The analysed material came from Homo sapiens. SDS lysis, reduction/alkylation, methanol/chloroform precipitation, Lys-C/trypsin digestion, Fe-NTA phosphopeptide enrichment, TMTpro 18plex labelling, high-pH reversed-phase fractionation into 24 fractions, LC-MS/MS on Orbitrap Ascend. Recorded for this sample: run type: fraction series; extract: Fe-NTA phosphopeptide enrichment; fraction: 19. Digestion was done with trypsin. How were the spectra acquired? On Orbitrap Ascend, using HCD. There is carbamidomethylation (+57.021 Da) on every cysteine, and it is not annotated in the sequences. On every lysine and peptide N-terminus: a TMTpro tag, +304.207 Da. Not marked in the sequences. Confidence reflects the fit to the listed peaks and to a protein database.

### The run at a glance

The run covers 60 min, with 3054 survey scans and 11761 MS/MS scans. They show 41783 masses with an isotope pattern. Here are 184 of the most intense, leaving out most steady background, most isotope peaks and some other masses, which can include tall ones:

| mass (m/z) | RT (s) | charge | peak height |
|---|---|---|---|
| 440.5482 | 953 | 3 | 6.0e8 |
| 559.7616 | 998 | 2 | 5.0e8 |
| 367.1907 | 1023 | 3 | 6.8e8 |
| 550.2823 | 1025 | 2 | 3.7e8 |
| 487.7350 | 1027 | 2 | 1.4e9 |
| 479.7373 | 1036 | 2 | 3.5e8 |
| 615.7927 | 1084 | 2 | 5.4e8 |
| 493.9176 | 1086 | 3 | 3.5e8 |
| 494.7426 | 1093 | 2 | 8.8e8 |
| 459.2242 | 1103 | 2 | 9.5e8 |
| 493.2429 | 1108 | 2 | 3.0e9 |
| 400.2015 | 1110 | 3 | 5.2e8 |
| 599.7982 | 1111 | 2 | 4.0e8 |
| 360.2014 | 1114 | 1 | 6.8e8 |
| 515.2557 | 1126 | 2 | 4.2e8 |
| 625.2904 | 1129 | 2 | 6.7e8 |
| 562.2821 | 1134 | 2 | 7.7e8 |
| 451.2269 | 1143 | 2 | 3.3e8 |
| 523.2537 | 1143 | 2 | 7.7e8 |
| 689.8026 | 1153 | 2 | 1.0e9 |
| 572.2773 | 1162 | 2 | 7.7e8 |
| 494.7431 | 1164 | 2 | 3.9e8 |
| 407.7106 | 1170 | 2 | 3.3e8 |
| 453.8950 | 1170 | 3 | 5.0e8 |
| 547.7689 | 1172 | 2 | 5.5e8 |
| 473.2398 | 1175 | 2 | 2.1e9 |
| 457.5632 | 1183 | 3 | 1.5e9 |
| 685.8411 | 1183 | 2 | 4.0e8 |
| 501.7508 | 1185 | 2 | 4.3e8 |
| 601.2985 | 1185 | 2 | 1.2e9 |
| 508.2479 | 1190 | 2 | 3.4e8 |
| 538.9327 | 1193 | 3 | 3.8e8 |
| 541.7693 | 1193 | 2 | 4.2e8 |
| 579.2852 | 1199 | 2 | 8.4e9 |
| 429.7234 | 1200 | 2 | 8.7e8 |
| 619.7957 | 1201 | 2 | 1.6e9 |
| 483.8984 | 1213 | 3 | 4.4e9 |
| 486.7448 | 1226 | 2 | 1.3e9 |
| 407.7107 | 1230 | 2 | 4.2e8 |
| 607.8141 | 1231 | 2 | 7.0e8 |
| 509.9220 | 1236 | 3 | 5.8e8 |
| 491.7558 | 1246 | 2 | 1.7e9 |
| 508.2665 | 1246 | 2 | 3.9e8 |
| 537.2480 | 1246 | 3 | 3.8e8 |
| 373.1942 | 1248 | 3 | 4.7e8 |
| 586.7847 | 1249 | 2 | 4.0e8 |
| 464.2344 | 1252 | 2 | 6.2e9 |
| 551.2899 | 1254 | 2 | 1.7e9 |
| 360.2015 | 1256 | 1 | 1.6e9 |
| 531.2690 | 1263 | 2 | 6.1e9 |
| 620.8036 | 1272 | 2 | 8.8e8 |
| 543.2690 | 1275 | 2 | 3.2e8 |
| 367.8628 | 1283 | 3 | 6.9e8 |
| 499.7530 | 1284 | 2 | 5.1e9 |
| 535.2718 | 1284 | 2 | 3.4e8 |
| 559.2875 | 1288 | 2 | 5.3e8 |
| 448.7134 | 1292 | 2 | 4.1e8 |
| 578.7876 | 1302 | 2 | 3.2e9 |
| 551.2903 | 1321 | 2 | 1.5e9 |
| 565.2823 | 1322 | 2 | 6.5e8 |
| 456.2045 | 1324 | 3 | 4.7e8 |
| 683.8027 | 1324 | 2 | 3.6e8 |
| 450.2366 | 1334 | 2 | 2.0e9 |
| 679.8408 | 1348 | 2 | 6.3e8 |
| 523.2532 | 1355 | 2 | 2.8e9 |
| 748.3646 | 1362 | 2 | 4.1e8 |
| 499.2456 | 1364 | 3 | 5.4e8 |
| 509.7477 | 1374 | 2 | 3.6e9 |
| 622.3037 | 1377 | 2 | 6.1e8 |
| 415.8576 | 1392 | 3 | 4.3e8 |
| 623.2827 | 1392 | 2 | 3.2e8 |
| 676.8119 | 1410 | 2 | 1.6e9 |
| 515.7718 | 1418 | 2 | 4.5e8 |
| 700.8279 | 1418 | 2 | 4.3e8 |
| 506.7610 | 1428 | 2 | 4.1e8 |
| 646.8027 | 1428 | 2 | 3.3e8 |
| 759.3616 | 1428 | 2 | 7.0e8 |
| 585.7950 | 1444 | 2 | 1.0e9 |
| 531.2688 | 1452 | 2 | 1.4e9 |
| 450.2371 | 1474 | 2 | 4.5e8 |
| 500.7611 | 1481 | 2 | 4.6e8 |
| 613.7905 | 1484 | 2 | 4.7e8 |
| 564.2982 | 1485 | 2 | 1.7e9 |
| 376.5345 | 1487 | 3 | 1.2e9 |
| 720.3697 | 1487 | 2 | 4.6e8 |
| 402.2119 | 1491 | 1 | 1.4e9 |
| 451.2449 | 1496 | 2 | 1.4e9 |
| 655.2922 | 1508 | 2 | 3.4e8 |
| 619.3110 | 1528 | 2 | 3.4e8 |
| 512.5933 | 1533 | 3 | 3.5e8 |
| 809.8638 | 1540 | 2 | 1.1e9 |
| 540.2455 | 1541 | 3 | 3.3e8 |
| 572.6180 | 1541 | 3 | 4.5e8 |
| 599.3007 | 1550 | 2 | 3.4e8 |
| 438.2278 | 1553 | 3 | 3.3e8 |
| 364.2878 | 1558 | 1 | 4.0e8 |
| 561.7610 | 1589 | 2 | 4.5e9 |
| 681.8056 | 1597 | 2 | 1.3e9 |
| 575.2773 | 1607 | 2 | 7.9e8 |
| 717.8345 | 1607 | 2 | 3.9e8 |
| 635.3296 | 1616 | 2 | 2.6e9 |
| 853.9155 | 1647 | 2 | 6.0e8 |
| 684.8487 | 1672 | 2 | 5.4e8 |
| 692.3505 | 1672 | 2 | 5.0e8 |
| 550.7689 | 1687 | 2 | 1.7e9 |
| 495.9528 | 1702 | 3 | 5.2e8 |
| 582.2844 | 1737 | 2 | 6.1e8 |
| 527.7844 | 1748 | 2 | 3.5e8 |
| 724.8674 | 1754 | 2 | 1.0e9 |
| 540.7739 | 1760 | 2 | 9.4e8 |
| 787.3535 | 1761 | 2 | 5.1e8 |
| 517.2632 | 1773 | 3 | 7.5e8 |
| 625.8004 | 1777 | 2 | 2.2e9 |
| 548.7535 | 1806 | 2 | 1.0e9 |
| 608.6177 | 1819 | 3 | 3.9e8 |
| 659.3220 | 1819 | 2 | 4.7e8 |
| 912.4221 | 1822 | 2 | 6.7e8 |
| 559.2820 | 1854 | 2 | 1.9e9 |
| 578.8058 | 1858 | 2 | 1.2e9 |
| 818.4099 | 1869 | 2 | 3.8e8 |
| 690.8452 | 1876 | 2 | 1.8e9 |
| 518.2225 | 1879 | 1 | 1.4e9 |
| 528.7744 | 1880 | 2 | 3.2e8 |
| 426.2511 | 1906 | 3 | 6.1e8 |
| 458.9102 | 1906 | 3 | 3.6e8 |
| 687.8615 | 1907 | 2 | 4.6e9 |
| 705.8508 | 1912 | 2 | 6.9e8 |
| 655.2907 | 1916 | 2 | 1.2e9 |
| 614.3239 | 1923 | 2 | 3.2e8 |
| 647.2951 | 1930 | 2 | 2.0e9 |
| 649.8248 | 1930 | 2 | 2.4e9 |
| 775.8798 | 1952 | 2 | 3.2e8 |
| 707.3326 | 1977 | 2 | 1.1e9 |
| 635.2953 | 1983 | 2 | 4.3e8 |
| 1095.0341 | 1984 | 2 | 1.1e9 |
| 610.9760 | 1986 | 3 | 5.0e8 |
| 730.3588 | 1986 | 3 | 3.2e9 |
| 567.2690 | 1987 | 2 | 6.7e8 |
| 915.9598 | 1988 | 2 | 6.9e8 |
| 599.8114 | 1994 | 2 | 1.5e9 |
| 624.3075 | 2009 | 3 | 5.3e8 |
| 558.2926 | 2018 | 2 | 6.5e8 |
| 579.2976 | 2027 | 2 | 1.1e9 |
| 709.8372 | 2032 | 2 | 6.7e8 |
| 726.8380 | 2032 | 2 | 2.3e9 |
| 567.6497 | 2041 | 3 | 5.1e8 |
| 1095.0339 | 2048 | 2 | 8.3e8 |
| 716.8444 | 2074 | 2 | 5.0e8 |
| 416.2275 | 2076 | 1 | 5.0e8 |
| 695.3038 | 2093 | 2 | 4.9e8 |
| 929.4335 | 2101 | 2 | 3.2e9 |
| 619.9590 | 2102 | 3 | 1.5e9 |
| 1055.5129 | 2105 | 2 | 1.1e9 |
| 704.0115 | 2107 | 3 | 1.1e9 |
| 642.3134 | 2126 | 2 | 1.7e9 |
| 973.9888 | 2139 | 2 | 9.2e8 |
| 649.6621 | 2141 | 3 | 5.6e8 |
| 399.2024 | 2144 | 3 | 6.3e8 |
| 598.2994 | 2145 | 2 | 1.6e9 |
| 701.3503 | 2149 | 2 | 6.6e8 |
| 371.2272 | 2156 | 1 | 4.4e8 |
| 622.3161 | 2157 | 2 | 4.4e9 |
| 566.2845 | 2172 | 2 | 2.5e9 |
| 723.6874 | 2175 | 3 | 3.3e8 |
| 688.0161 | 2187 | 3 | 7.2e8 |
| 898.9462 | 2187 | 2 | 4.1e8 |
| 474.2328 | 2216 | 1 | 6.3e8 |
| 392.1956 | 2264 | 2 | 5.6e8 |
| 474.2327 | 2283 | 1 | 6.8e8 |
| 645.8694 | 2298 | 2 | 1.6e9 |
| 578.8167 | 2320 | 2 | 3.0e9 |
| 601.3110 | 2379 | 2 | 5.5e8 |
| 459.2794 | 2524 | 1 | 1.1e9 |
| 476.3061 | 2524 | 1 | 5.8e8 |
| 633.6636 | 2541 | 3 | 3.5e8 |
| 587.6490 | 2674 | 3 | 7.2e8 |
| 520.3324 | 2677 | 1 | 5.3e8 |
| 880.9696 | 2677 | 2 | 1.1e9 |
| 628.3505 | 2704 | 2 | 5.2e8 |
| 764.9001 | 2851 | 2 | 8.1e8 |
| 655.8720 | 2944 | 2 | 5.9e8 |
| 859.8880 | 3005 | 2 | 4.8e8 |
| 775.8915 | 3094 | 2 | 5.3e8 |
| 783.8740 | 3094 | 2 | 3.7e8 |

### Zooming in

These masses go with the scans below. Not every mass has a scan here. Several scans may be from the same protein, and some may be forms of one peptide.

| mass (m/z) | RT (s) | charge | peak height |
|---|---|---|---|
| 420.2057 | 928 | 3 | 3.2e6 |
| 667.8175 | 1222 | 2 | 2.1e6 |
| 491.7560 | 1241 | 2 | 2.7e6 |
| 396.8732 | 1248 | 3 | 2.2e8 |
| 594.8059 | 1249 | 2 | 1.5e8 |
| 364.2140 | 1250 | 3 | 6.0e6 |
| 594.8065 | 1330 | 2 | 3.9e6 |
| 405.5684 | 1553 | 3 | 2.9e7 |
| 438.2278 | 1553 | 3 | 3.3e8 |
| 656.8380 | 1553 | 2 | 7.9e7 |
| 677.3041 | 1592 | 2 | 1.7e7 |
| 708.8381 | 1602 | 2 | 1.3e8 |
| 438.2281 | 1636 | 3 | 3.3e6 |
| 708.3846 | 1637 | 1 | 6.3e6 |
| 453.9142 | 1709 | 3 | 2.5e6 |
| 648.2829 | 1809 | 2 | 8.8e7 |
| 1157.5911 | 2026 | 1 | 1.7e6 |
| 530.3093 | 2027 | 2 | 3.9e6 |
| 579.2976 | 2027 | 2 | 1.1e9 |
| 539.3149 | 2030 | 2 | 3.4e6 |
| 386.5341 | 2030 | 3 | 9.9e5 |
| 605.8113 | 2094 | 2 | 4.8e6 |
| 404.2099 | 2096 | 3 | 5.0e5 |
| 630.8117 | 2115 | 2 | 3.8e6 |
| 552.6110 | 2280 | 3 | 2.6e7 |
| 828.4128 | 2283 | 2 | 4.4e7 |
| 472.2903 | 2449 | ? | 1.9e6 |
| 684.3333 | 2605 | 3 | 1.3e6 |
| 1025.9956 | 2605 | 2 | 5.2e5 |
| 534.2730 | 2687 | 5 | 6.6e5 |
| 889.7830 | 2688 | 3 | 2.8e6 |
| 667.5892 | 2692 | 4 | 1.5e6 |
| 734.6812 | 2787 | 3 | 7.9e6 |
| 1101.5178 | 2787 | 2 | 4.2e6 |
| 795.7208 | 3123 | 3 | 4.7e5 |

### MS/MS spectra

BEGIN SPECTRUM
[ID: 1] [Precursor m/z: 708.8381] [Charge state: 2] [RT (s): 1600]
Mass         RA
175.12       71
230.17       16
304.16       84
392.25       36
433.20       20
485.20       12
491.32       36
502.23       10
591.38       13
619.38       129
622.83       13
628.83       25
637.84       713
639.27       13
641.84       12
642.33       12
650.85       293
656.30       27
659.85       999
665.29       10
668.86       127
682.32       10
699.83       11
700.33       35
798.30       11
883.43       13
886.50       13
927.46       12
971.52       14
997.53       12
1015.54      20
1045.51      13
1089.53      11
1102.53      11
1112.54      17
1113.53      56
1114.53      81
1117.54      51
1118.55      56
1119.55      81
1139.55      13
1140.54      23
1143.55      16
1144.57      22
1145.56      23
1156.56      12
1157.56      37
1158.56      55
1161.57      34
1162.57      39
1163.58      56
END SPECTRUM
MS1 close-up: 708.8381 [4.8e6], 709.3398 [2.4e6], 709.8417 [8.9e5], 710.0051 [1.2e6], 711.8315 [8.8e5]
Peak assignments: 175.12 y1, 304.16 y2, 392.25 b1, 433.20 y3, 491.32 b2, 502.23 y4-H3PO4, 591.38 a3, 619.38 b3, 659.85 precursor-H3PO4++, 699.83 precursor-H2O++, 700.33 precursor-NH3++, 798.30 y6, 886.50 b6-H3PO4, 927.46 y8-H3PO4, 1015.54 b7-H3PO4
Sequence: SVQPTS[Phospho]EER - good, 90% or SVQPT[Phospho]SEER - speculative, 10%
The peaks do not settle the modification site.
Source protein: Septin-9 (SEPTIN9, Q9UHD8)

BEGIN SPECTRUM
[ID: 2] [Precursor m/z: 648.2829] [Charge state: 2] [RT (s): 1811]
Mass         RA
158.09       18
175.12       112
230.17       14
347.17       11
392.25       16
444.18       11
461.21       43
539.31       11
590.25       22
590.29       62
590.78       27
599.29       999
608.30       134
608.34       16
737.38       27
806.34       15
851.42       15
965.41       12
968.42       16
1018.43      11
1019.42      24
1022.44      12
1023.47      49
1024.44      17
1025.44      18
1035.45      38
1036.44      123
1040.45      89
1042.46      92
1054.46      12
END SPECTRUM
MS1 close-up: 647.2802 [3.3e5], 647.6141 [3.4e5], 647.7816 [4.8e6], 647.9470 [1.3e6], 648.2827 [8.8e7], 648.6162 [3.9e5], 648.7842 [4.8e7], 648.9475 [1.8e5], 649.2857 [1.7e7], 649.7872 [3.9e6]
Peak assignments: 158.09 y1-NH3, 175.12 y1, 347.17 y3, 392.25 b1, 444.18 y4-NH3, 461.21 y4, 539.31 b2, 590.25 y5, 599.29 precursor-H3PO4++, 608.34 b3-H3PO4, 737.38 b4-H3PO4, 806.34 y7-H3PO4, 851.42 b5-H3PO4, 1023.47 b7-H3PO4
Sequence: SFS[Phospho]ENGDR - firm, 99%
Source protein: mRNA decay activator protein ZFP36L2 (ZFP36L2, P47974)

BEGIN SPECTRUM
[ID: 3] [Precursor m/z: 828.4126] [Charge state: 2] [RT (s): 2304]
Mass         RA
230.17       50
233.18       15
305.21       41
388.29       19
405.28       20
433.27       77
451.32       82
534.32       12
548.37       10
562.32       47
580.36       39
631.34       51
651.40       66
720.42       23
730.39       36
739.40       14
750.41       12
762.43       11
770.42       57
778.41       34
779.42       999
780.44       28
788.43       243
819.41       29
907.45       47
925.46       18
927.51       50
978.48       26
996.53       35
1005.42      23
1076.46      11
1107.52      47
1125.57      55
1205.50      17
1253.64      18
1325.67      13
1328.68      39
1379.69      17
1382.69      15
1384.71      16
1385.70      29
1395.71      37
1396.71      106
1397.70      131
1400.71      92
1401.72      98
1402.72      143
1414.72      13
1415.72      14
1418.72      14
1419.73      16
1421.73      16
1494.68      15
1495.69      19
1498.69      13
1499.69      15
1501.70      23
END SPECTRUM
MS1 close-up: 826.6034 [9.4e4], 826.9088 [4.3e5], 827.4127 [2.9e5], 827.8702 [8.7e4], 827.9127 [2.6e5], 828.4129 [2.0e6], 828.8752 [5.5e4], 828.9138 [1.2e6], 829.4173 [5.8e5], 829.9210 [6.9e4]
Peak assignments: 305.21 cleaved tag, 405.28 a1, 433.27 b1, 451.32 y1, 534.32 a2, 562.32 b2, 580.36 y2, 631.34 b3-H3PO4, 651.40 y3, 762.43 y4-H2O, 778.41 b4-H3PO4, 779.42 precursor-H3PO4++, 780.44 y4, 819.41 precursor-H2O++, 907.45 b5-H3PO4, 927.51 y5, 978.48 b6-H3PO4, 996.53 y6-H3PO4, 1005.42 b5, 1076.46 b6, 1107.52 b7-H3PO4, 1125.57 y7-H3PO4, 1205.50 b7
Sequence: QES[Phospho]FEAEK - firm, 99%
Source protein: Zinc finger protein 592 (ZNF592, Q92610)

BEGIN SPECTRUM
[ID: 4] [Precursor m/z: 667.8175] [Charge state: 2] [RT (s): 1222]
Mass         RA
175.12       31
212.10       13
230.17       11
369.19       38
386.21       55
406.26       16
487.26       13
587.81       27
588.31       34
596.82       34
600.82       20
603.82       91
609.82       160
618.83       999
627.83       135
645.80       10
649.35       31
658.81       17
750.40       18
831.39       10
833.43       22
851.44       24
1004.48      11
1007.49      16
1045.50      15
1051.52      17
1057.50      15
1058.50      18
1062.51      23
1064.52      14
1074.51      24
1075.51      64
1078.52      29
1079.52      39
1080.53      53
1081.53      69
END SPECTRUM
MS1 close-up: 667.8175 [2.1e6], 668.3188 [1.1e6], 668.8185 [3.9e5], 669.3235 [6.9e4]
Peak assignments: 175.12 y1, 212.10 int. PN, 369.19 y3-NH3, 386.21 y3, 406.26 b1, 487.26 y4, 588.31 y5, 618.83 precursor-H3PO4++, 649.35 b4-H3PO4, 658.81 precursor-H2O++, 750.40 b5-H3PO4, 831.39 y8-H3PO4, 851.44 b6-H3PO4
Sequence: TS[Phospho]SSTTPNR - tentative, 40% or TSSS[Phospho]TTPNR - speculative, 30% or TSS[Phospho]STTPNR - speculative, 25%
The peaks do not settle the modification site.
Source protein: Cip1-interacting zinc finger protein (CIZ1, Q9ULV3)

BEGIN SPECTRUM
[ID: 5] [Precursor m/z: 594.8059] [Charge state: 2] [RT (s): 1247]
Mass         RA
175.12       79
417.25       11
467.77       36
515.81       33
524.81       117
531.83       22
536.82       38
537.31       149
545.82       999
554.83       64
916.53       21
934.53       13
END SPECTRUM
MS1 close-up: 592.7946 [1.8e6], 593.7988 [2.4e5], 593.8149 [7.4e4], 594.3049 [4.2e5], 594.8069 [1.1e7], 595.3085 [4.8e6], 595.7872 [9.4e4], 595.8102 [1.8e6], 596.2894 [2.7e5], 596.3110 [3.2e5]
Peak assignments: 175.12 y1, 417.25 y3, 545.82 precursor-H3PO4++, 916.53 b6-H3PO4
Sequence: RS[Phospho]GSLER - tentative, 45% or RSGS[Phospho]LER - tentative, 45%
The peaks do not settle the modification site.
Source protein: Microtubule cross-linking factor 2 (MTCL2, O94964) (or a close relative)

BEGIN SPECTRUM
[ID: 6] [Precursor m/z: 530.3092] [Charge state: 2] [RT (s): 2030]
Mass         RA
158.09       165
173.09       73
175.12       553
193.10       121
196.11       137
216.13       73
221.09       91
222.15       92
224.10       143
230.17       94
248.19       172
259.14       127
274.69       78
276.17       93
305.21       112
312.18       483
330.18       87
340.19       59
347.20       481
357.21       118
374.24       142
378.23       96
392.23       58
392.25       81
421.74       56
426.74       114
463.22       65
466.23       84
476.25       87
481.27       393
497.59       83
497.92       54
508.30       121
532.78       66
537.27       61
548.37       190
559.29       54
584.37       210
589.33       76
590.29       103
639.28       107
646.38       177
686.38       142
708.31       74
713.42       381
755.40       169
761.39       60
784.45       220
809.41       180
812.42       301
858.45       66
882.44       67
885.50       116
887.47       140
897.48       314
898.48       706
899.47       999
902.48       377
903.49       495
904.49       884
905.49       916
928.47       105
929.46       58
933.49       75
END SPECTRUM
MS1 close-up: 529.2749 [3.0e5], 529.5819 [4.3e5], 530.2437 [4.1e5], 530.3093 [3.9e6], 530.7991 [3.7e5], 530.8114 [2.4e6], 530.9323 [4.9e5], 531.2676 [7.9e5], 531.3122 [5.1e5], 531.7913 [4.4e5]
Peak assignments: 158.09 y1-NH3, 175.12 y1, 259.14 y2-NH3, 276.17 y2, 305.21 cleaved tag, 330.18 y3-NH3, 340.19 int. PLE, 347.20 y3, 374.24 b1, 476.25 y4, 584.37 b3, 589.33 y5, 686.38 y6, 713.42 b4, 784.45 b5, 885.50 b6
Sequence: S[Dehydrated]PLEATR - good, 90%
Source protein: Zinc finger protein 592 (ZNF592, Q92610)

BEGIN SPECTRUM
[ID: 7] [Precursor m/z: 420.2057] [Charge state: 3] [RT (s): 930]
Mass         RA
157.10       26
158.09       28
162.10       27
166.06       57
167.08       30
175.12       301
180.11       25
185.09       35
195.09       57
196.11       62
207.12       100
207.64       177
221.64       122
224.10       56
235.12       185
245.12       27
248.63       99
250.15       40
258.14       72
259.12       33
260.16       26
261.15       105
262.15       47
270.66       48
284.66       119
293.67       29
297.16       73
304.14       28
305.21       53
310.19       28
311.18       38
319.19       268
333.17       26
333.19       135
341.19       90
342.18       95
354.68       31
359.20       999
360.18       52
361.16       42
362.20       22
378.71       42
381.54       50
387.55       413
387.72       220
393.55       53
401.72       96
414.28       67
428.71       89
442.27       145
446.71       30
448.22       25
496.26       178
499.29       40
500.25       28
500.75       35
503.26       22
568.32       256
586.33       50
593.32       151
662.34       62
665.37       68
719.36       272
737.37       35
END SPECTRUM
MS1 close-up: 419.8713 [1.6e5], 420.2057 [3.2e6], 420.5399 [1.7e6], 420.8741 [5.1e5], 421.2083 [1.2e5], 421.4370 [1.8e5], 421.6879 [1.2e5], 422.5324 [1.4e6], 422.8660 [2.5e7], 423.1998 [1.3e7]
Peak assignments: 157.10 int. PS-CO, 158.09 y1-NH3, 167.08 int. PS-H2O, 175.12 y1, 180.11 y3++, 185.09 int. PS, 207.12 int. PH-CO, 221.64 b1++, 235.12 int. PH, 245.12 y2-NH3, 248.63 y4++, 250.15 b2++, 262.15 y2, 284.66 b3-H3PO4++, 297.16 y5++, 305.21 cleaved tag, 333.19 b4-H3PO4++, 341.19 y3-H2O, 342.18 y3-NH3, 359.20 y3, 360.18 y7-H3PO4++, 387.55 precursor-H3PO4+++, 401.72 b5-H3PO4++, 414.28 a1, 442.27 b1, 496.26 y4, 499.29 b2, 568.32 b3-H3PO4, 593.32 y5, 662.34 y6-H3PO4, 665.37 b4-H3PO4, 719.36 y7-H3PO4
Sequence: HGS[Phospho]PHPSR - firm, 99%
Source protein: Phospholipid phosphatase-related protein type 2 (PLPPR2, Q96GM1)

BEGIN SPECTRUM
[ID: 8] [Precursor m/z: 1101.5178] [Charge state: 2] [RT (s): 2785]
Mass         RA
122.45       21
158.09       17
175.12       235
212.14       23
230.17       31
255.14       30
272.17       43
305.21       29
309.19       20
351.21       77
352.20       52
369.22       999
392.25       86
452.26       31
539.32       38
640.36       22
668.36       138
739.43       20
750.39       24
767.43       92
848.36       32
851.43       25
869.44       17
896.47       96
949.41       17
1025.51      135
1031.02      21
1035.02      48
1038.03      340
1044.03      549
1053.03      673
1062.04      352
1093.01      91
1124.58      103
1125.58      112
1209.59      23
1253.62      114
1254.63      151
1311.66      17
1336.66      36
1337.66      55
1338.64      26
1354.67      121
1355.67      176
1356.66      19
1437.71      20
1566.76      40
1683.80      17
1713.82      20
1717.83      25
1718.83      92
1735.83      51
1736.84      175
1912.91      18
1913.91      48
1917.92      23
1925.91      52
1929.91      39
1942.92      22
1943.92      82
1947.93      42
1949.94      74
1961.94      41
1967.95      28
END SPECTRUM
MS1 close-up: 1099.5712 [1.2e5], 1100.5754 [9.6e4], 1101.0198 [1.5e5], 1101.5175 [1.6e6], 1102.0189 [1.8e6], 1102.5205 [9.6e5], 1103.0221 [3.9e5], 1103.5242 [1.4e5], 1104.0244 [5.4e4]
Peak assignments: 158.09 y1-NH3, 175.12 y1, 255.14 y2-NH3, 272.17 y2, 305.21 cleaved tag, 351.21 y3-H2O, 352.20 y3-NH3, 369.22 y3, 392.25 b1, 452.26 y4-H3PO4, 539.32 b2, 640.36 a3, 668.36 b3, 739.43 a4, 750.39 y7-H3PO4, 767.43 b4, 848.36 y7, 851.43 y8-H3PO4, 896.47 b5, 949.41 y8, 1025.51 b6, 1093.01 precursor-NH3++, 1124.58 b7, 1125.58 b7 isotope, 1253.62 b8, 1254.63 b8 isotope, 1336.66 b9-H2O, 1337.66 b9-H2O isotope, 1354.67 b9, 1355.67 b9 isotope, 1735.83 b13-H3PO4
Sequence: SFEVEEVETPNST[Phospho]PPR - good, 95% or SFEVEEVETPNS[Phospho]TPPR - speculative, 5%
The peaks do not settle the modification site.
Source protein: Septin-9 (SEPTIN9, Q9UHD8)

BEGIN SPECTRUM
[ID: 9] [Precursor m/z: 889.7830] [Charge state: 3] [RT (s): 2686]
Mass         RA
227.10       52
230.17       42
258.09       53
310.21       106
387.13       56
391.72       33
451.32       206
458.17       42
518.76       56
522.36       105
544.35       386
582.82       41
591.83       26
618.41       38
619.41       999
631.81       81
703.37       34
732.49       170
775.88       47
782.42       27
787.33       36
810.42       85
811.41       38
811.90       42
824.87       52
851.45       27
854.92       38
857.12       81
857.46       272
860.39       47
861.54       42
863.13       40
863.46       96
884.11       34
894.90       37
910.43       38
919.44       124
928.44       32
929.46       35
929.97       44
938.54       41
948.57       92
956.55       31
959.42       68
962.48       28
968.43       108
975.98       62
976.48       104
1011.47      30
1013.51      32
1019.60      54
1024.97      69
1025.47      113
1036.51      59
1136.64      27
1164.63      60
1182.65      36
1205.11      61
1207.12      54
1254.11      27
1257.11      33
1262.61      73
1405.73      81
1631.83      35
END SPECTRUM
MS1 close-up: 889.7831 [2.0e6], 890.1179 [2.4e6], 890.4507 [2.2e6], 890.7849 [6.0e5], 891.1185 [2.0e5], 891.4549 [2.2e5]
Peak assignments: 227.10 int. PE, 258.09 int. PC, 310.21 y3++, 387.13 int. EPC, 451.32 y1, 458.17 int. PCEA, 518.76 b6++, 522.36 y2, 544.35 b2-H3PO4, 582.82 b8-H3PO4++, 619.41 y3, 631.81 b8++, 703.37 y10++, 732.49 y4, 775.88 b11-H3PO4++, 782.42 a4, 810.42 b4, 824.87 b11++, 854.92 b13-H3PO4++, 857.12 precursor-H3PO4+++, 860.39 b12++, 861.54 y5, 884.11 precursor-NH3+++, 894.90 b13-H2O++, 919.44 b14-H3PO4++, 929.46 y14++, 929.97 y14++ isotope, 938.54 b6-H3PO4, 948.57 y6, 959.42 b14-H2O++, 968.43 b14++, 975.98 b15-H3PO4++, 976.48 b15-H3PO4++ isotope, 1013.51 y16++, 1019.60 y7, 1024.97 b15++, 1025.47 b15++ isotope, 1036.51 b6, 1164.63 b8-H3PO4, 1262.61 b8, 1405.73 y10, 1631.83 y12
Sequence: RT[Phospho]PAPEPEPCEASELPAK - firm, 99%
Source protein: Cip1-interacting zinc finger protein (CIZ1, Q9ULV3)

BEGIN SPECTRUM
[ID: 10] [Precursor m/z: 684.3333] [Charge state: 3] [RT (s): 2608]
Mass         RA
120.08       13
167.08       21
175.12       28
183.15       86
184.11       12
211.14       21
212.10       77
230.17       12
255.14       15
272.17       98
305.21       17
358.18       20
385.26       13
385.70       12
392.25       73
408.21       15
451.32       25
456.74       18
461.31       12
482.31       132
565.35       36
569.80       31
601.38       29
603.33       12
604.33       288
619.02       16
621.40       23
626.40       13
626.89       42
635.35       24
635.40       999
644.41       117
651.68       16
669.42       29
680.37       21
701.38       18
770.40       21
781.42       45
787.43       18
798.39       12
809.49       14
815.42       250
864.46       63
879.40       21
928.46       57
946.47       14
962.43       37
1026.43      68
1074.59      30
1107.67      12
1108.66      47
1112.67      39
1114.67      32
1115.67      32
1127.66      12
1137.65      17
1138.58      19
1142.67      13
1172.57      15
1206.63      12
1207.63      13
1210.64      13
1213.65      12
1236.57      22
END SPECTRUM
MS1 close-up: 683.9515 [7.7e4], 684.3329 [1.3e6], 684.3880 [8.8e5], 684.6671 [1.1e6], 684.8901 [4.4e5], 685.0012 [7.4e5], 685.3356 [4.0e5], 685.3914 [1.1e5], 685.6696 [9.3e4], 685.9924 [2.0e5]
Peak assignments: 175.12 y1, 255.14 y2-NH3, 272.17 y2, 305.21 cleaved tag, 358.18 int. PIM[Oxidation], 385.26 y3, 392.25 b1, 482.31 y4, 565.35 y5-H3PO4, 569.80 y10-H3PO4++, 604.33 b3, 651.68 precursor-H3PO4+++, 680.37 y6-H3PO4, 701.38 b4, 781.42 y7-H3PO4, 787.43 a5, 798.39 b5-NH3, 815.42 b5, 879.40 y7, 928.46 y8-H3PO4, 962.43 y8-CH4SO, 1026.43 y8, 1172.57 y10-CH4SO, 1236.57 y10
Sequence: SPDPNPIM[Oxidation]TDT[Phospho]PIPR - firm, 98%
Source protein: Neogenin (NEO1, Q92859)

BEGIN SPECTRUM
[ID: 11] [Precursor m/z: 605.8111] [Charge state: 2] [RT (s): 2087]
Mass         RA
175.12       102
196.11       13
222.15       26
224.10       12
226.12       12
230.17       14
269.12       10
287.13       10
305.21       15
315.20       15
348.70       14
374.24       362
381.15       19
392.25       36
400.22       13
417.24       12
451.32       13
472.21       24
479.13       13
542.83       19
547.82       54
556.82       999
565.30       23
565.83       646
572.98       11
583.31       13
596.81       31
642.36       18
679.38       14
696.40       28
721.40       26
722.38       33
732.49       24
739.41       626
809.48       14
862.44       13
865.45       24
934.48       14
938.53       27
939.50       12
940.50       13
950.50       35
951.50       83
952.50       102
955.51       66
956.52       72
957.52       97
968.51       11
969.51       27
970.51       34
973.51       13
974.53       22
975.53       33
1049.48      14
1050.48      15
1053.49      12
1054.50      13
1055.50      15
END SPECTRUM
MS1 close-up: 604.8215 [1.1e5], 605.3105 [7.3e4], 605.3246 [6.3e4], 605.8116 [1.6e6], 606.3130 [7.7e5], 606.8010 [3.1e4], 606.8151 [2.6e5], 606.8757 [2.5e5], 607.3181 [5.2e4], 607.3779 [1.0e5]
Peak assignments: 175.12 y1, 226.12 int. PQ, 287.13 y2-NH3, 305.21 cleaved tag, 400.22 y3-NH3, 417.24 y3, 472.21 b1, 556.82 precursor-H3PO4++, 565.30 int. PPQLE, 596.81 precursor-H2O++, 642.36 y5, 696.40 b4-H3PO4, 721.40 y6-H2O, 722.38 y6-NH3, 739.41 y6, 809.48 b5-H3PO4, 938.53 b6-H3PO4
Sequence: S[Phospho]PPQLER - firm, 99%
Source protein: BCL-6 corepressor-like protein 1 (BCORL1, Q5H9F3)

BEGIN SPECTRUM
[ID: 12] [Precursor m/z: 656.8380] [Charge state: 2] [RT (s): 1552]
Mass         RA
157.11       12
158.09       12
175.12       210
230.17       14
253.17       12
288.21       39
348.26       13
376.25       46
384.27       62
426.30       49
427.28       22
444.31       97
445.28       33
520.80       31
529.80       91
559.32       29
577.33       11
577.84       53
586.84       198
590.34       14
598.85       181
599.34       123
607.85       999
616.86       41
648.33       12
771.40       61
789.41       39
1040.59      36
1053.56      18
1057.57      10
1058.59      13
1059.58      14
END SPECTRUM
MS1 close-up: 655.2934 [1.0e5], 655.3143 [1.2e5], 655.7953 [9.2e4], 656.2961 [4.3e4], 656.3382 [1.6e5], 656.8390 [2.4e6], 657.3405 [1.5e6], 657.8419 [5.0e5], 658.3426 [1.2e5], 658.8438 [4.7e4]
Peak assignments: 157.11 y1-H2O, 158.09 y1-NH3, 175.12 y1, 348.26 a1, 376.25 b1, 426.30 y3-H2O, 427.28 y3-NH3, 444.31 y3, 445.28 b2-H3PO4, 520.80 b7-H3PO4++, 559.32 y4, 607.85 precursor-H3PO4++, 648.33 precursor-NH3++, 771.40 b5-H3PO4, 1040.59 b7-H3PO4
Sequence: AS[Phospho]NPDLRR - firm, 99%
Source protein: TRAF2 and NCK-interacting protein kinase (TNIK, Q9UKE5) (or a close relative)

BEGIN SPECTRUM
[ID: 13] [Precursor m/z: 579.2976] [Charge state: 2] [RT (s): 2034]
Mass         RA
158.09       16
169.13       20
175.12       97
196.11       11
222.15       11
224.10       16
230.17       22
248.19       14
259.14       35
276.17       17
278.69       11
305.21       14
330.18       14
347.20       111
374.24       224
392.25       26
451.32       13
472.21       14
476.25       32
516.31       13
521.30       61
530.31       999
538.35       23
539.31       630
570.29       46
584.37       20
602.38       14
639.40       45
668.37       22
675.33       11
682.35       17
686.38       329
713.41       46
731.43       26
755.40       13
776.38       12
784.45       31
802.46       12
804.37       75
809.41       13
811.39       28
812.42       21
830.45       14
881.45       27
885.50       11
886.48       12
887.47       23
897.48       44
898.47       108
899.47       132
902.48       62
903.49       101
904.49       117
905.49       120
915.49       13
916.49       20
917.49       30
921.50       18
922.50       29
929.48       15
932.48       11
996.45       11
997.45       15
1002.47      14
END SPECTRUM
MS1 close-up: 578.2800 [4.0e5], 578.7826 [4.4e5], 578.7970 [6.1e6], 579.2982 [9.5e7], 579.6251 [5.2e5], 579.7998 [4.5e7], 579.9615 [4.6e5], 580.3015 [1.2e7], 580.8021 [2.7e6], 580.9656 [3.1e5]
Against scan 6, the neutral mass is about 97.98 Da heavier. Recurring here: scan 6's y1, y2, y3, y4 and y6. Moved by the same mass: that scan's b1 to 472.21, b3 to 682.35, b4 to 811.39.
Peak assignments: 158.09 y1-NH3, 175.12 y1, 259.14 y2-NH3, 276.17 y2, 305.21 cleaved tag, 330.18 y3-NH3, 347.20 y3, 472.21 b1, 476.25 y4, 530.31 precursor-H3PO4++, 570.29 precursor-H2O++, 584.37 b3-H3PO4, 668.37 y6-H2O, 682.35 b3, 686.38 y6, 713.41 b4-H3PO4, 784.45 b5-H3PO4, 811.39 b4, 885.50 b6-H3PO4
Sequence: S[Phospho]PLEATR - firm, 99%
Source protein: Zinc finger protein 592 (ZNF592, Q92610)

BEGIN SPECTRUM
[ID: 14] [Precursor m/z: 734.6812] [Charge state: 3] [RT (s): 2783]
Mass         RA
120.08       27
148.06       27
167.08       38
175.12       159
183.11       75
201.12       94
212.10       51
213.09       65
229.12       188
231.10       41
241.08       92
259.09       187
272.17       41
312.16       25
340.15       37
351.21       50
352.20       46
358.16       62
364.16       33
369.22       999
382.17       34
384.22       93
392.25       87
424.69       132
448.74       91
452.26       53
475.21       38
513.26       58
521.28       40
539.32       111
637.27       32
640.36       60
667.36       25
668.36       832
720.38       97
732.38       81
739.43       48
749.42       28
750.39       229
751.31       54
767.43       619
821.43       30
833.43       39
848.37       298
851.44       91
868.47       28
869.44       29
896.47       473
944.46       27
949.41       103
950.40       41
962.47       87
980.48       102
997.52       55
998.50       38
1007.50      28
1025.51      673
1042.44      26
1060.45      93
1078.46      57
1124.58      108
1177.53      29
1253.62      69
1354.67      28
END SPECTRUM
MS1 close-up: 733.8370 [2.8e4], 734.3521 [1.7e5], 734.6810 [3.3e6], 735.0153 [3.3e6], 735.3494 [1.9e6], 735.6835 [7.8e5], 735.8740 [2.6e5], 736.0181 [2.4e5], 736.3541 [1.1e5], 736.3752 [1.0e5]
Same neutral mass as scan 8, in a different charge state and at about the same time. The peaks in common include that scan's b7, b8, b9, y1, y2, y3, y7 and y8.
Peak assignments: 120.08 imm(F), 175.12 y1, 201.12 int. EV-CO, 212.10 int. PN, 213.09 int. ET-H2O, 229.12 int. EV, 231.10 int. ET, 241.08 int. EE-H2O, 259.09 int. EE, 272.17 y2, 340.15 int. EVE-H2O, 351.21 y3-H2O, 352.20 y3-NH3, 358.16 int. EVE, 369.22 y3, 392.25 b1, 424.69 y7++, 452.26 y4-H3PO4, 475.21 y8++, 539.32 b2, 637.27 y5, 640.36 a3, 668.36 b3, 739.43 a4, 749.42 b4-H2O, 750.39 y7-H3PO4, 751.31 y6, 767.43 b4, 848.37 y7, 851.44 y8-H3PO4, 868.47 a5, 896.47 b5, 949.41 y8, 980.48 y9-H3PO4, 997.52 a6, 1007.50 b6-H2O, 1025.51 b6, 1060.45 y9-H2O, 1078.46 y9, 1124.58 b7, 1177.53 y10, 1253.62 b8, 1354.67 b9
Sequence: SFEVEEVETPNST[Phospho]PPR - good, 95%
Source protein: Septin-9 (SEPTIN9, Q9UHD8)

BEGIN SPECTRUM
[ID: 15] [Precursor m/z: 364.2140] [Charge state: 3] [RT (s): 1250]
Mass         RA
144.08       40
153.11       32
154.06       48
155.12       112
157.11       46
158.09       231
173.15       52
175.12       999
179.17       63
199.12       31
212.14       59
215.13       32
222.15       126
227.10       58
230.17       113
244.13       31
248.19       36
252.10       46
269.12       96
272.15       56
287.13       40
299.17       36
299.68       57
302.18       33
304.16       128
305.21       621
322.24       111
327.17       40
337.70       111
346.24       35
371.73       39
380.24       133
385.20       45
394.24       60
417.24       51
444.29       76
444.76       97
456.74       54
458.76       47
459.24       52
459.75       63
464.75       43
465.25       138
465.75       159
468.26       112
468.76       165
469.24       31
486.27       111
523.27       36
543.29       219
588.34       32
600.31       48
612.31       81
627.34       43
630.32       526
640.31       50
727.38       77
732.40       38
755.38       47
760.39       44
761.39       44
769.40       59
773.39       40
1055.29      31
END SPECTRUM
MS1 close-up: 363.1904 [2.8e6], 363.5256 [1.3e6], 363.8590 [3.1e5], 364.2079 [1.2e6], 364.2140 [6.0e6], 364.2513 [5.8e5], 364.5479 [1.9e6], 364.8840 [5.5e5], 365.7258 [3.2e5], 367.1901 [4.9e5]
Peak assignments: 157.11 y1-H2O, 158.09 y1-NH3, 175.12 y1, 272.15 y5++, 287.13 y2-NH3, 304.16 y2, 305.21 cleaved tag, 327.17 int. SGS[Dehydrated]L, 337.70 b4++, 394.24 b5++, 417.24 y3, 458.76 b6++, 468.26 y4-H2O, 469.24 y4-NH3, 486.27 y4, 543.29 y5, 588.34 b3-NH3, 612.31 y6-H2O, 630.32 y6
Sequence: RSGS[Dehydrated]LER - good, 90%
Source protein: Microtubule cross-linking factor 2 (MTCL2, O94964) (or a close relative)

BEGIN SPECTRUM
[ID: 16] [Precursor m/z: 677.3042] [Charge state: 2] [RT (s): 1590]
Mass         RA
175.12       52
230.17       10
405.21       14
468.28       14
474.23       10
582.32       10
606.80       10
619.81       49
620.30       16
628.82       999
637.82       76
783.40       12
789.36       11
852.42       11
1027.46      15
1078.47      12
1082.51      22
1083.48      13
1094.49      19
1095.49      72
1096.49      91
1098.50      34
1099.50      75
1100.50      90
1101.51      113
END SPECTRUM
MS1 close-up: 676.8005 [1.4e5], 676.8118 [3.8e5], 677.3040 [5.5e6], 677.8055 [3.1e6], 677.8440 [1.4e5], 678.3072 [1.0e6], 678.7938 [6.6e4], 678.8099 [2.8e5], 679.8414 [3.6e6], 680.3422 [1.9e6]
Peak assignments: 175.12 y1, 405.21 y3, 468.28 b1, 474.23 y4-H3PO4, 582.32 b2
Sequence: YNAES[Phospho]TER - good, 90%
Source protein: Presenilin-1 (PSEN1, P49768)

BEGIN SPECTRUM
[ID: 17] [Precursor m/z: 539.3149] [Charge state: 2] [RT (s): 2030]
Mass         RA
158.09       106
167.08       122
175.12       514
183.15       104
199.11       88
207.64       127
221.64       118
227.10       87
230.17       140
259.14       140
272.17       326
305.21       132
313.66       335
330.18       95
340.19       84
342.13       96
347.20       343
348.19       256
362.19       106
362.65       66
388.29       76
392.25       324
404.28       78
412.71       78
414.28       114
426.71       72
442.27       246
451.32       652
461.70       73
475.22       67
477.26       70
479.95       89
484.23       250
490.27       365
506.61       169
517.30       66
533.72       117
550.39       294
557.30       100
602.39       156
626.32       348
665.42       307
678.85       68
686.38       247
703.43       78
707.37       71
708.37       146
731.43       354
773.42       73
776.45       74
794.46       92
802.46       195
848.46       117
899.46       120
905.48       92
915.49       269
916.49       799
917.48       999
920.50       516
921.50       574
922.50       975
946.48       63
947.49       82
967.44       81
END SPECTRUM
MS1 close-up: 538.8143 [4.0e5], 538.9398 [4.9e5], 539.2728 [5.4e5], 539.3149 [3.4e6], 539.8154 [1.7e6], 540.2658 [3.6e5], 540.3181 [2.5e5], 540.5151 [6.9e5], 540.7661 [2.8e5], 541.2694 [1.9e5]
Compared with scan 6, the neutral mass is about 18.01 Da heavier. Recurring here: scan 6's y1, y3 and y6. Moved by the same mass: scan 6's b1 to 392.25, b3 to 602.39, b4 to 731.43, b5 to 802.46.
Peak assignments: 158.09 y1-NH3, 175.12 y1, 259.14 y2-NH3, 305.21 cleaved tag, 330.18 y3-NH3, 347.20 y3, 392.25 b1, 602.39 b3, 686.38 y6, 703.43 a4, 731.43 b4, 802.46 b5
Sequence: SPLEATR - good, 95%
Source protein: Zinc finger protein 592 (ZNF592, Q92610)

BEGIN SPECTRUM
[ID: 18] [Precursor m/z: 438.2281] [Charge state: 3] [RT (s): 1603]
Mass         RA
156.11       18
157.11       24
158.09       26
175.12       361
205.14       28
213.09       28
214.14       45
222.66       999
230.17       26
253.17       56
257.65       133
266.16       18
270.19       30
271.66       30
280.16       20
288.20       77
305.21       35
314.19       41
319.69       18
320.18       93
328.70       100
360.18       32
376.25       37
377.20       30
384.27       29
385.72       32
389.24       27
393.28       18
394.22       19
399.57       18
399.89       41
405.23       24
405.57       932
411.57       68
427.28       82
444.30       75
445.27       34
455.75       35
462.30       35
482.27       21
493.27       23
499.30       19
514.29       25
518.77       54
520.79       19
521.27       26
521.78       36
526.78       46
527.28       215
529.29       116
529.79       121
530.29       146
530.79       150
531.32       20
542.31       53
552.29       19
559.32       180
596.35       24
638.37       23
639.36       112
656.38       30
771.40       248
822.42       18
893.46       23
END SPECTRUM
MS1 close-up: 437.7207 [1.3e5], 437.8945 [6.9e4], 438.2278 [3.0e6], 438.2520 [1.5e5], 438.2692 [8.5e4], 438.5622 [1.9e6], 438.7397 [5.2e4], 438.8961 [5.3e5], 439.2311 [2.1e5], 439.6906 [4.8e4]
Same neutral mass as scan 12, at another charge. The peaks in common include scan 12's b1, y1 and y3.
Peak assignments: 157.11 y1-H2O, 158.09 y1-NH3, 175.12 y1, 213.09 int. PD, 214.14 y3-NH3++, 222.66 y3++, 270.19 int. LR, 271.66 y4-NH3++, 305.21 cleaved tag, 314.19 y2-NH3, 319.69 y5-H2O++, 320.18 y5-NH3++, 328.70 y5++, 376.25 b1, 377.20 y6-NH3++, 385.72 y6++, 405.57 precursor-H3PO4+++, 427.28 y3-NH3, 444.30 y3, 445.27 b2-H3PO4, 482.27 int. PDLR, 520.79 b7-H3PO4++, 542.31 y4-NH3, 559.32 b3-H3PO4, 638.37 y5-H2O, 639.36 y5-NH3, 656.38 y5, 771.40 b5-H3PO4
Sequence: AS[Phospho]NPDLRR - firm, 99%
Source protein: TRAF2 and NCK-interacting protein kinase (TNIK, Q9UKE5) (or a close relative)

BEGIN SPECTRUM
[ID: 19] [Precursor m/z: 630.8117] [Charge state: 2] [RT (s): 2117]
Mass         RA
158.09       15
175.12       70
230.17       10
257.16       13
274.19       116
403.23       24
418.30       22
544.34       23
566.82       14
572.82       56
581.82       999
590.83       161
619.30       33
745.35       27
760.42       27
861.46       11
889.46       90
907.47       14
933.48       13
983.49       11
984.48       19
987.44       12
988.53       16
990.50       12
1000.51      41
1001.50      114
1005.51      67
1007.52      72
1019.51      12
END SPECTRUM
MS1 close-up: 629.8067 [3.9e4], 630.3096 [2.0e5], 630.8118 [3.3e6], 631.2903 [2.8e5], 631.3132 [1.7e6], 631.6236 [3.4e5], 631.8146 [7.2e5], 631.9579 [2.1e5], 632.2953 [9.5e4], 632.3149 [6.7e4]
Peak assignments: 158.09 y1-NH3, 175.12 y1, 257.16 y2-NH3, 274.19 y2, 403.23 y3, 418.30 b1, 544.34 b3-H3PO4, 581.82 precursor-H3PO4++, 619.30 y5, 745.35 y7-H3PO4, 760.42 b5-H3PO4, 889.46 b6-H3PO4, 987.44 b6, 988.53 b7-H3PO4
Sequence: LGS[Phospho]SEEVR - firm, 98%
Source protein: Microtubule cross-linking factor 2 (MTCL2, O94964)

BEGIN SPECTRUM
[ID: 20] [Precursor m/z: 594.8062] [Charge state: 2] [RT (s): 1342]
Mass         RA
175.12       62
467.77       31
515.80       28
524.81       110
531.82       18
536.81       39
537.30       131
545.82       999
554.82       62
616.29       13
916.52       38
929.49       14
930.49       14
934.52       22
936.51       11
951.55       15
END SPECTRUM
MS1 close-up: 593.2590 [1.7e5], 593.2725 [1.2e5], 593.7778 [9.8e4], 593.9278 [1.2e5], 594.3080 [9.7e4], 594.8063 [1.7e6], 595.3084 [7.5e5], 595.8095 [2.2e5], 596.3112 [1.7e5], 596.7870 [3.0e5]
Peak assignments: 175.12 y1, 545.82 precursor-H3PO4++, 916.52 b6-H3PO4
Sequence: RS[Phospho]GSLER - speculative, 35% or RSGS[Phospho]LER - speculative, 25%
The peaks do not settle the modification site.
Source protein: Microtubule cross-linking factor 2 (MTCL2, O94964) (or a close relative), if the peptide is right

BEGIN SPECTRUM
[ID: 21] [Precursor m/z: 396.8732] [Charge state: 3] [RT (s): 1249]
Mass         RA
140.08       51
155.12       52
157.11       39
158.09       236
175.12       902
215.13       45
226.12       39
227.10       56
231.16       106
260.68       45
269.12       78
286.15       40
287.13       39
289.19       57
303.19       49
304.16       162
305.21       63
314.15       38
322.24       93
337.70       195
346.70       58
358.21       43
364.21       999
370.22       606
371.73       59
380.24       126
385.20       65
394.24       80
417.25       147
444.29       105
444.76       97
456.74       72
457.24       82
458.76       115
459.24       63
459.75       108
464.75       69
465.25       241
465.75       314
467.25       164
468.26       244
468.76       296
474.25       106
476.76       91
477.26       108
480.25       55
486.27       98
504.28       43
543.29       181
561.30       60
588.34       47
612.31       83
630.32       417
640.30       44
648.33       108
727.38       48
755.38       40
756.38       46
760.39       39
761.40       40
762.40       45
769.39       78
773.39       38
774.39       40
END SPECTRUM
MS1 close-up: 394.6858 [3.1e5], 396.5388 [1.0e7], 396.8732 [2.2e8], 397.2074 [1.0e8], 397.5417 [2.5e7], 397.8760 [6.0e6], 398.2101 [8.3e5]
Compared with scan 15, this peptide measures about 97.98 Da heavier. Shared peaks include scan 15's y1, y2 and y3.
Peak assignments: 157.11 y1-H2O, 158.09 y1-NH3, 175.12 y1, 231.16 b1++, 286.15 y2-H2O, 287.13 y2-NH3, 303.19 b3++, 304.16 y2, 305.21 cleaved tag, 337.70 b4-H3PO4++, 364.21 precursor-H3PO4+++, 394.24 b5-H3PO4++, 417.25 y3, 458.76 b6-H3PO4++, 486.27 y4-H3PO4, 543.29 y5-H3PO4, 588.34 b3-NH3, 630.32 y6-H3PO4
Sequence: RSGS[Phospho]LER - good, 85% or RS[Phospho]GSLER - speculative, 10%
The peaks do not settle the modification site.
Source protein: Microtubule cross-linking factor 2 (MTCL2, O94964) (or a close relative)

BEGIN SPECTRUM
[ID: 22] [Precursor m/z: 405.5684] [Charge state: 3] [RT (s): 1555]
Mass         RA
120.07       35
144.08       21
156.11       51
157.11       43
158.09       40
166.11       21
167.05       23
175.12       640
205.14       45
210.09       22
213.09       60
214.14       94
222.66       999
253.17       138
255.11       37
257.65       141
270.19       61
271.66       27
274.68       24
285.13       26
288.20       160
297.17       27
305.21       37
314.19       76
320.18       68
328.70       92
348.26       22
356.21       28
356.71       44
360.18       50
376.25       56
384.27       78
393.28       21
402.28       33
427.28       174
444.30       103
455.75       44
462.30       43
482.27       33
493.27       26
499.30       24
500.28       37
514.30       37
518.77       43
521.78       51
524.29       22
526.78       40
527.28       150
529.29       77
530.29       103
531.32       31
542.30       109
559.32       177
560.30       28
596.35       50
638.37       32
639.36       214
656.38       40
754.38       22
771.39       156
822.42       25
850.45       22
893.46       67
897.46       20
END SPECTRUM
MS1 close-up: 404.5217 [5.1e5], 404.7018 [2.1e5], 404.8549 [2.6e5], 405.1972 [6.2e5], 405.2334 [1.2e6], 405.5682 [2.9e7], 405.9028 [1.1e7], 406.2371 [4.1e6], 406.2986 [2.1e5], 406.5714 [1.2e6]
Compared with scan 12, the neutral mass is about 97.98 Da lighter. Shared peaks include that scan's b1, y1 and y3.
Peak assignments: 157.11 y1-H2O, 158.09 y1-NH3, 166.11 y2++, 175.12 y1, 213.09 int. PD, 214.14 y3-NH3++, 222.66 y3++, 270.19 int. LR, 271.66 y4-NH3++, 305.21 cleaved tag, 314.19 y2-NH3, 320.18 y5-NH3++, 328.70 y5++, 348.26 a1, 376.25 b1, 427.28 y3-NH3, 444.30 y3, 482.27 int. PDLR, 531.32 a3, 542.30 y4-NH3, 559.32 b3, 638.37 y5-H2O, 639.36 y5-NH3, 771.39 b5, 822.42 y7-NH3
Sequence: AS[Dehydrated]NPDLRR - good, 90%
Source protein: TRAF2 and NCK-interacting protein kinase (TNIK, Q9UKE5) (or a close relative)

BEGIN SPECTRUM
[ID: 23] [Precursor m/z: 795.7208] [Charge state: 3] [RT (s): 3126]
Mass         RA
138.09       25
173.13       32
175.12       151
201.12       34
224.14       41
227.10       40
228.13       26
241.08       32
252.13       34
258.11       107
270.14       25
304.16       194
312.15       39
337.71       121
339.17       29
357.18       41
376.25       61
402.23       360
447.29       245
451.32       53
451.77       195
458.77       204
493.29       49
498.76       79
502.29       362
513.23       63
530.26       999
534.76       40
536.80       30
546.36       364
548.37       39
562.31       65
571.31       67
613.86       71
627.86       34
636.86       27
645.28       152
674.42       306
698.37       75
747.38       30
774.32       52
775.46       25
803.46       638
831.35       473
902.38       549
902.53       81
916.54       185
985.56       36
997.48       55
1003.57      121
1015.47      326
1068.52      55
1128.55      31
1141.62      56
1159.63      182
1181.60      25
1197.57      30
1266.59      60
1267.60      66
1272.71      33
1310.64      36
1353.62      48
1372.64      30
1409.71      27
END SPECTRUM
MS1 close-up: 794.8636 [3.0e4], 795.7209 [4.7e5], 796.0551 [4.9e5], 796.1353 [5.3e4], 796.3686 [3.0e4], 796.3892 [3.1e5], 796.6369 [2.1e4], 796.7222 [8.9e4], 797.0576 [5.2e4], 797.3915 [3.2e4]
Peak assignments: 173.13 int. LS-CO, 175.12 y1, 201.12 int. LS, 227.10 int. PE, 228.13 int. VQ, 258.11 int. QE, 304.16 y2, 339.17 int. VQE-H2O, 357.18 int. VQE, 376.25 b1, 447.29 b2, 513.23 y4-NH3, 530.26 y4, 546.36 b3, 645.28 y5, 674.42 b4, 774.32 y6, 775.46 a5, 803.46 b5, 831.35 y7, 902.38 y8, 916.54 b6, 985.56 b7-H2O, 1003.57 b7, 1015.47 y9, 1128.55 y10, 1159.63 b9-H3PO4, 1197.57 y11-H2O, 1272.71 b10-H3PO4
Sequence: AAVQELSS[Phospho]SILAGEDPEER - tentative, 50% or AAVQELSSS[Phospho]ILAGEDPEER - tentative, 45%
The peaks do not settle the modification site.
Source protein: Presenilin-1 (PSEN1, P49768)

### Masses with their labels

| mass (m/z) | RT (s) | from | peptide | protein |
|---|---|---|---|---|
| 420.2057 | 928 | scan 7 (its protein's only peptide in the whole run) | HGS[Phospho]PHPSR | PLPPR2 (rests on one peptide) |
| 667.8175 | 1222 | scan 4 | TS[Phospho]SSTTPNR (site uncertain) | CIZ1 |
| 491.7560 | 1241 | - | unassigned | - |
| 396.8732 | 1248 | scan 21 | RSGS[Phospho]LER (site uncertain) | MTCL2 (or a close relative) |
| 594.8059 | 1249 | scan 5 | RS[Phospho]GSLER (site uncertain) | MTCL2 (or a close relative) |
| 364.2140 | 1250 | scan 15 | RSGS[Dehydrated]LER | MTCL2 (or a close relative) |
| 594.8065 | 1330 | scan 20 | RS[Phospho]GSLER (only a guess) | MTCL2 (or a close relative), if the peptide is right |
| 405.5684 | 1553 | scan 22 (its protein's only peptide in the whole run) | AS[Dehydrated]NPDLRR | TNIK (or a close relative) (rests on one peptide) |
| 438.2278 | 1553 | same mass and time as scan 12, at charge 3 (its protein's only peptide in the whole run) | AS[Phospho]NPDLRR | TNIK (or a close relative) (rests on one peptide) |
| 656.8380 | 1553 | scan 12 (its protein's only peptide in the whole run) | AS[Phospho]NPDLRR | TNIK (or a close relative) (rests on one peptide) |
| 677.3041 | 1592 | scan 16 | YNAES[Phospho]TER | PSEN1 |
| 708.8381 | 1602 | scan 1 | SVQPTS[Phospho]EER (site uncertain) | SEPTIN9 |
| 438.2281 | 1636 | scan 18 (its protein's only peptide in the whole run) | AS[Phospho]NPDLRR | TNIK (or a close relative) (rests on one peptide) |
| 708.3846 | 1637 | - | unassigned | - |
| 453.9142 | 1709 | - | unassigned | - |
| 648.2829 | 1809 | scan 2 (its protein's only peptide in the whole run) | SFS[Phospho]ENGDR | ZFP36L2 (rests on one peptide) |
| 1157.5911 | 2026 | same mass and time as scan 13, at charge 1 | S[Phospho]PLEATR | ZNF592 |
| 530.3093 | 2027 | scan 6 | S[Dehydrated]PLEATR | ZNF592 |
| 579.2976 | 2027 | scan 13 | S[Phospho]PLEATR | ZNF592 |
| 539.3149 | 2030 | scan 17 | SPLEATR | ZNF592 |
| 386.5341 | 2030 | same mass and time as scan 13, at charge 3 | S[Phospho]PLEATR | ZNF592 |
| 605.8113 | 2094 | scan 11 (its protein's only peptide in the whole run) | S[Phospho]PPQLER | BCORL1 (rests on one peptide) |
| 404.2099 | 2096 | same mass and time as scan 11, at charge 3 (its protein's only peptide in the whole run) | S[Phospho]PPQLER | BCORL1 (rests on one peptide) |
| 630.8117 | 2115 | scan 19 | LGS[Phospho]SEEVR | MTCL2 |
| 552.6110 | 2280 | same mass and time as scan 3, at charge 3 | QES[Phospho]FEAEK | ZNF592 |
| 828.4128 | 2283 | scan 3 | QES[Phospho]FEAEK | ZNF592 |
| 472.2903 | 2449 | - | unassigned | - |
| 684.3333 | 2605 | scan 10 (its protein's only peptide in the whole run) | SPDPNPIM[Oxidation]TDT[Phospho]PIPR | NEO1 (rests on one peptide) |
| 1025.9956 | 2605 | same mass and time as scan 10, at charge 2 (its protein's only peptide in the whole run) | SPDPNPIM[Oxidation]TDT[Phospho]PIPR | NEO1 (rests on one peptide) |
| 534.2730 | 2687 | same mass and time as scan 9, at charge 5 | RT[Phospho]PAPEPEPCEASELPAK | CIZ1 |
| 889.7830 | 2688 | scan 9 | RT[Phospho]PAPEPEPCEASELPAK | CIZ1 |
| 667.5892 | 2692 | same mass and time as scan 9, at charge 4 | RT[Phospho]PAPEPEPCEASELPAK | CIZ1 |
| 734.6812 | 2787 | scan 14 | SFEVEEVETPNST[Phospho]PPR | SEPTIN9 |
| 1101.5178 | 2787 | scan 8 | SFEVEEVETPNST[Phospho]PPR (site uncertain) | SEPTIN9 |
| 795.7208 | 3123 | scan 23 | AAVQELSS[Phospho]SILAGEDPEER (site uncertain) | PSEN1 |

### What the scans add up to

- Scans 1, 8 and 14: 2 peptides of Septin-9 (SEPTIN9, Q9UHD8). These scans cover residues 30-45 and 327-335 of its 586 residues.
- Scans 3, 6, 13 and 17: 2 peptides of Zinc finger protein 592 (ZNF592, Q92610). These scans cover residues 76-83 and 334-340 of its 1267 residues.
- Scans 4 and 9: 2 peptides of Cip1-interacting zinc finger protein (CIZ1, Q9ULV3). These scans cover residues 187-195 and 243-260 of its 898 residues.
- Scans 5, 15, 19 and 21: 2 peptides of Microtubule cross-linking factor 2 (MTCL2, O94964). These scans cover residues 1357-1363 and 1579-1586 of its 1661 residues. 1 of the peptides could also come from a close relative. Scan 20 may belong here too.
- Scans 16 and 23: 2 peptides of Presenilin-1 (PSEN1, P49768). These scans cover residues 315-322 and 359-377 of its 467 residues.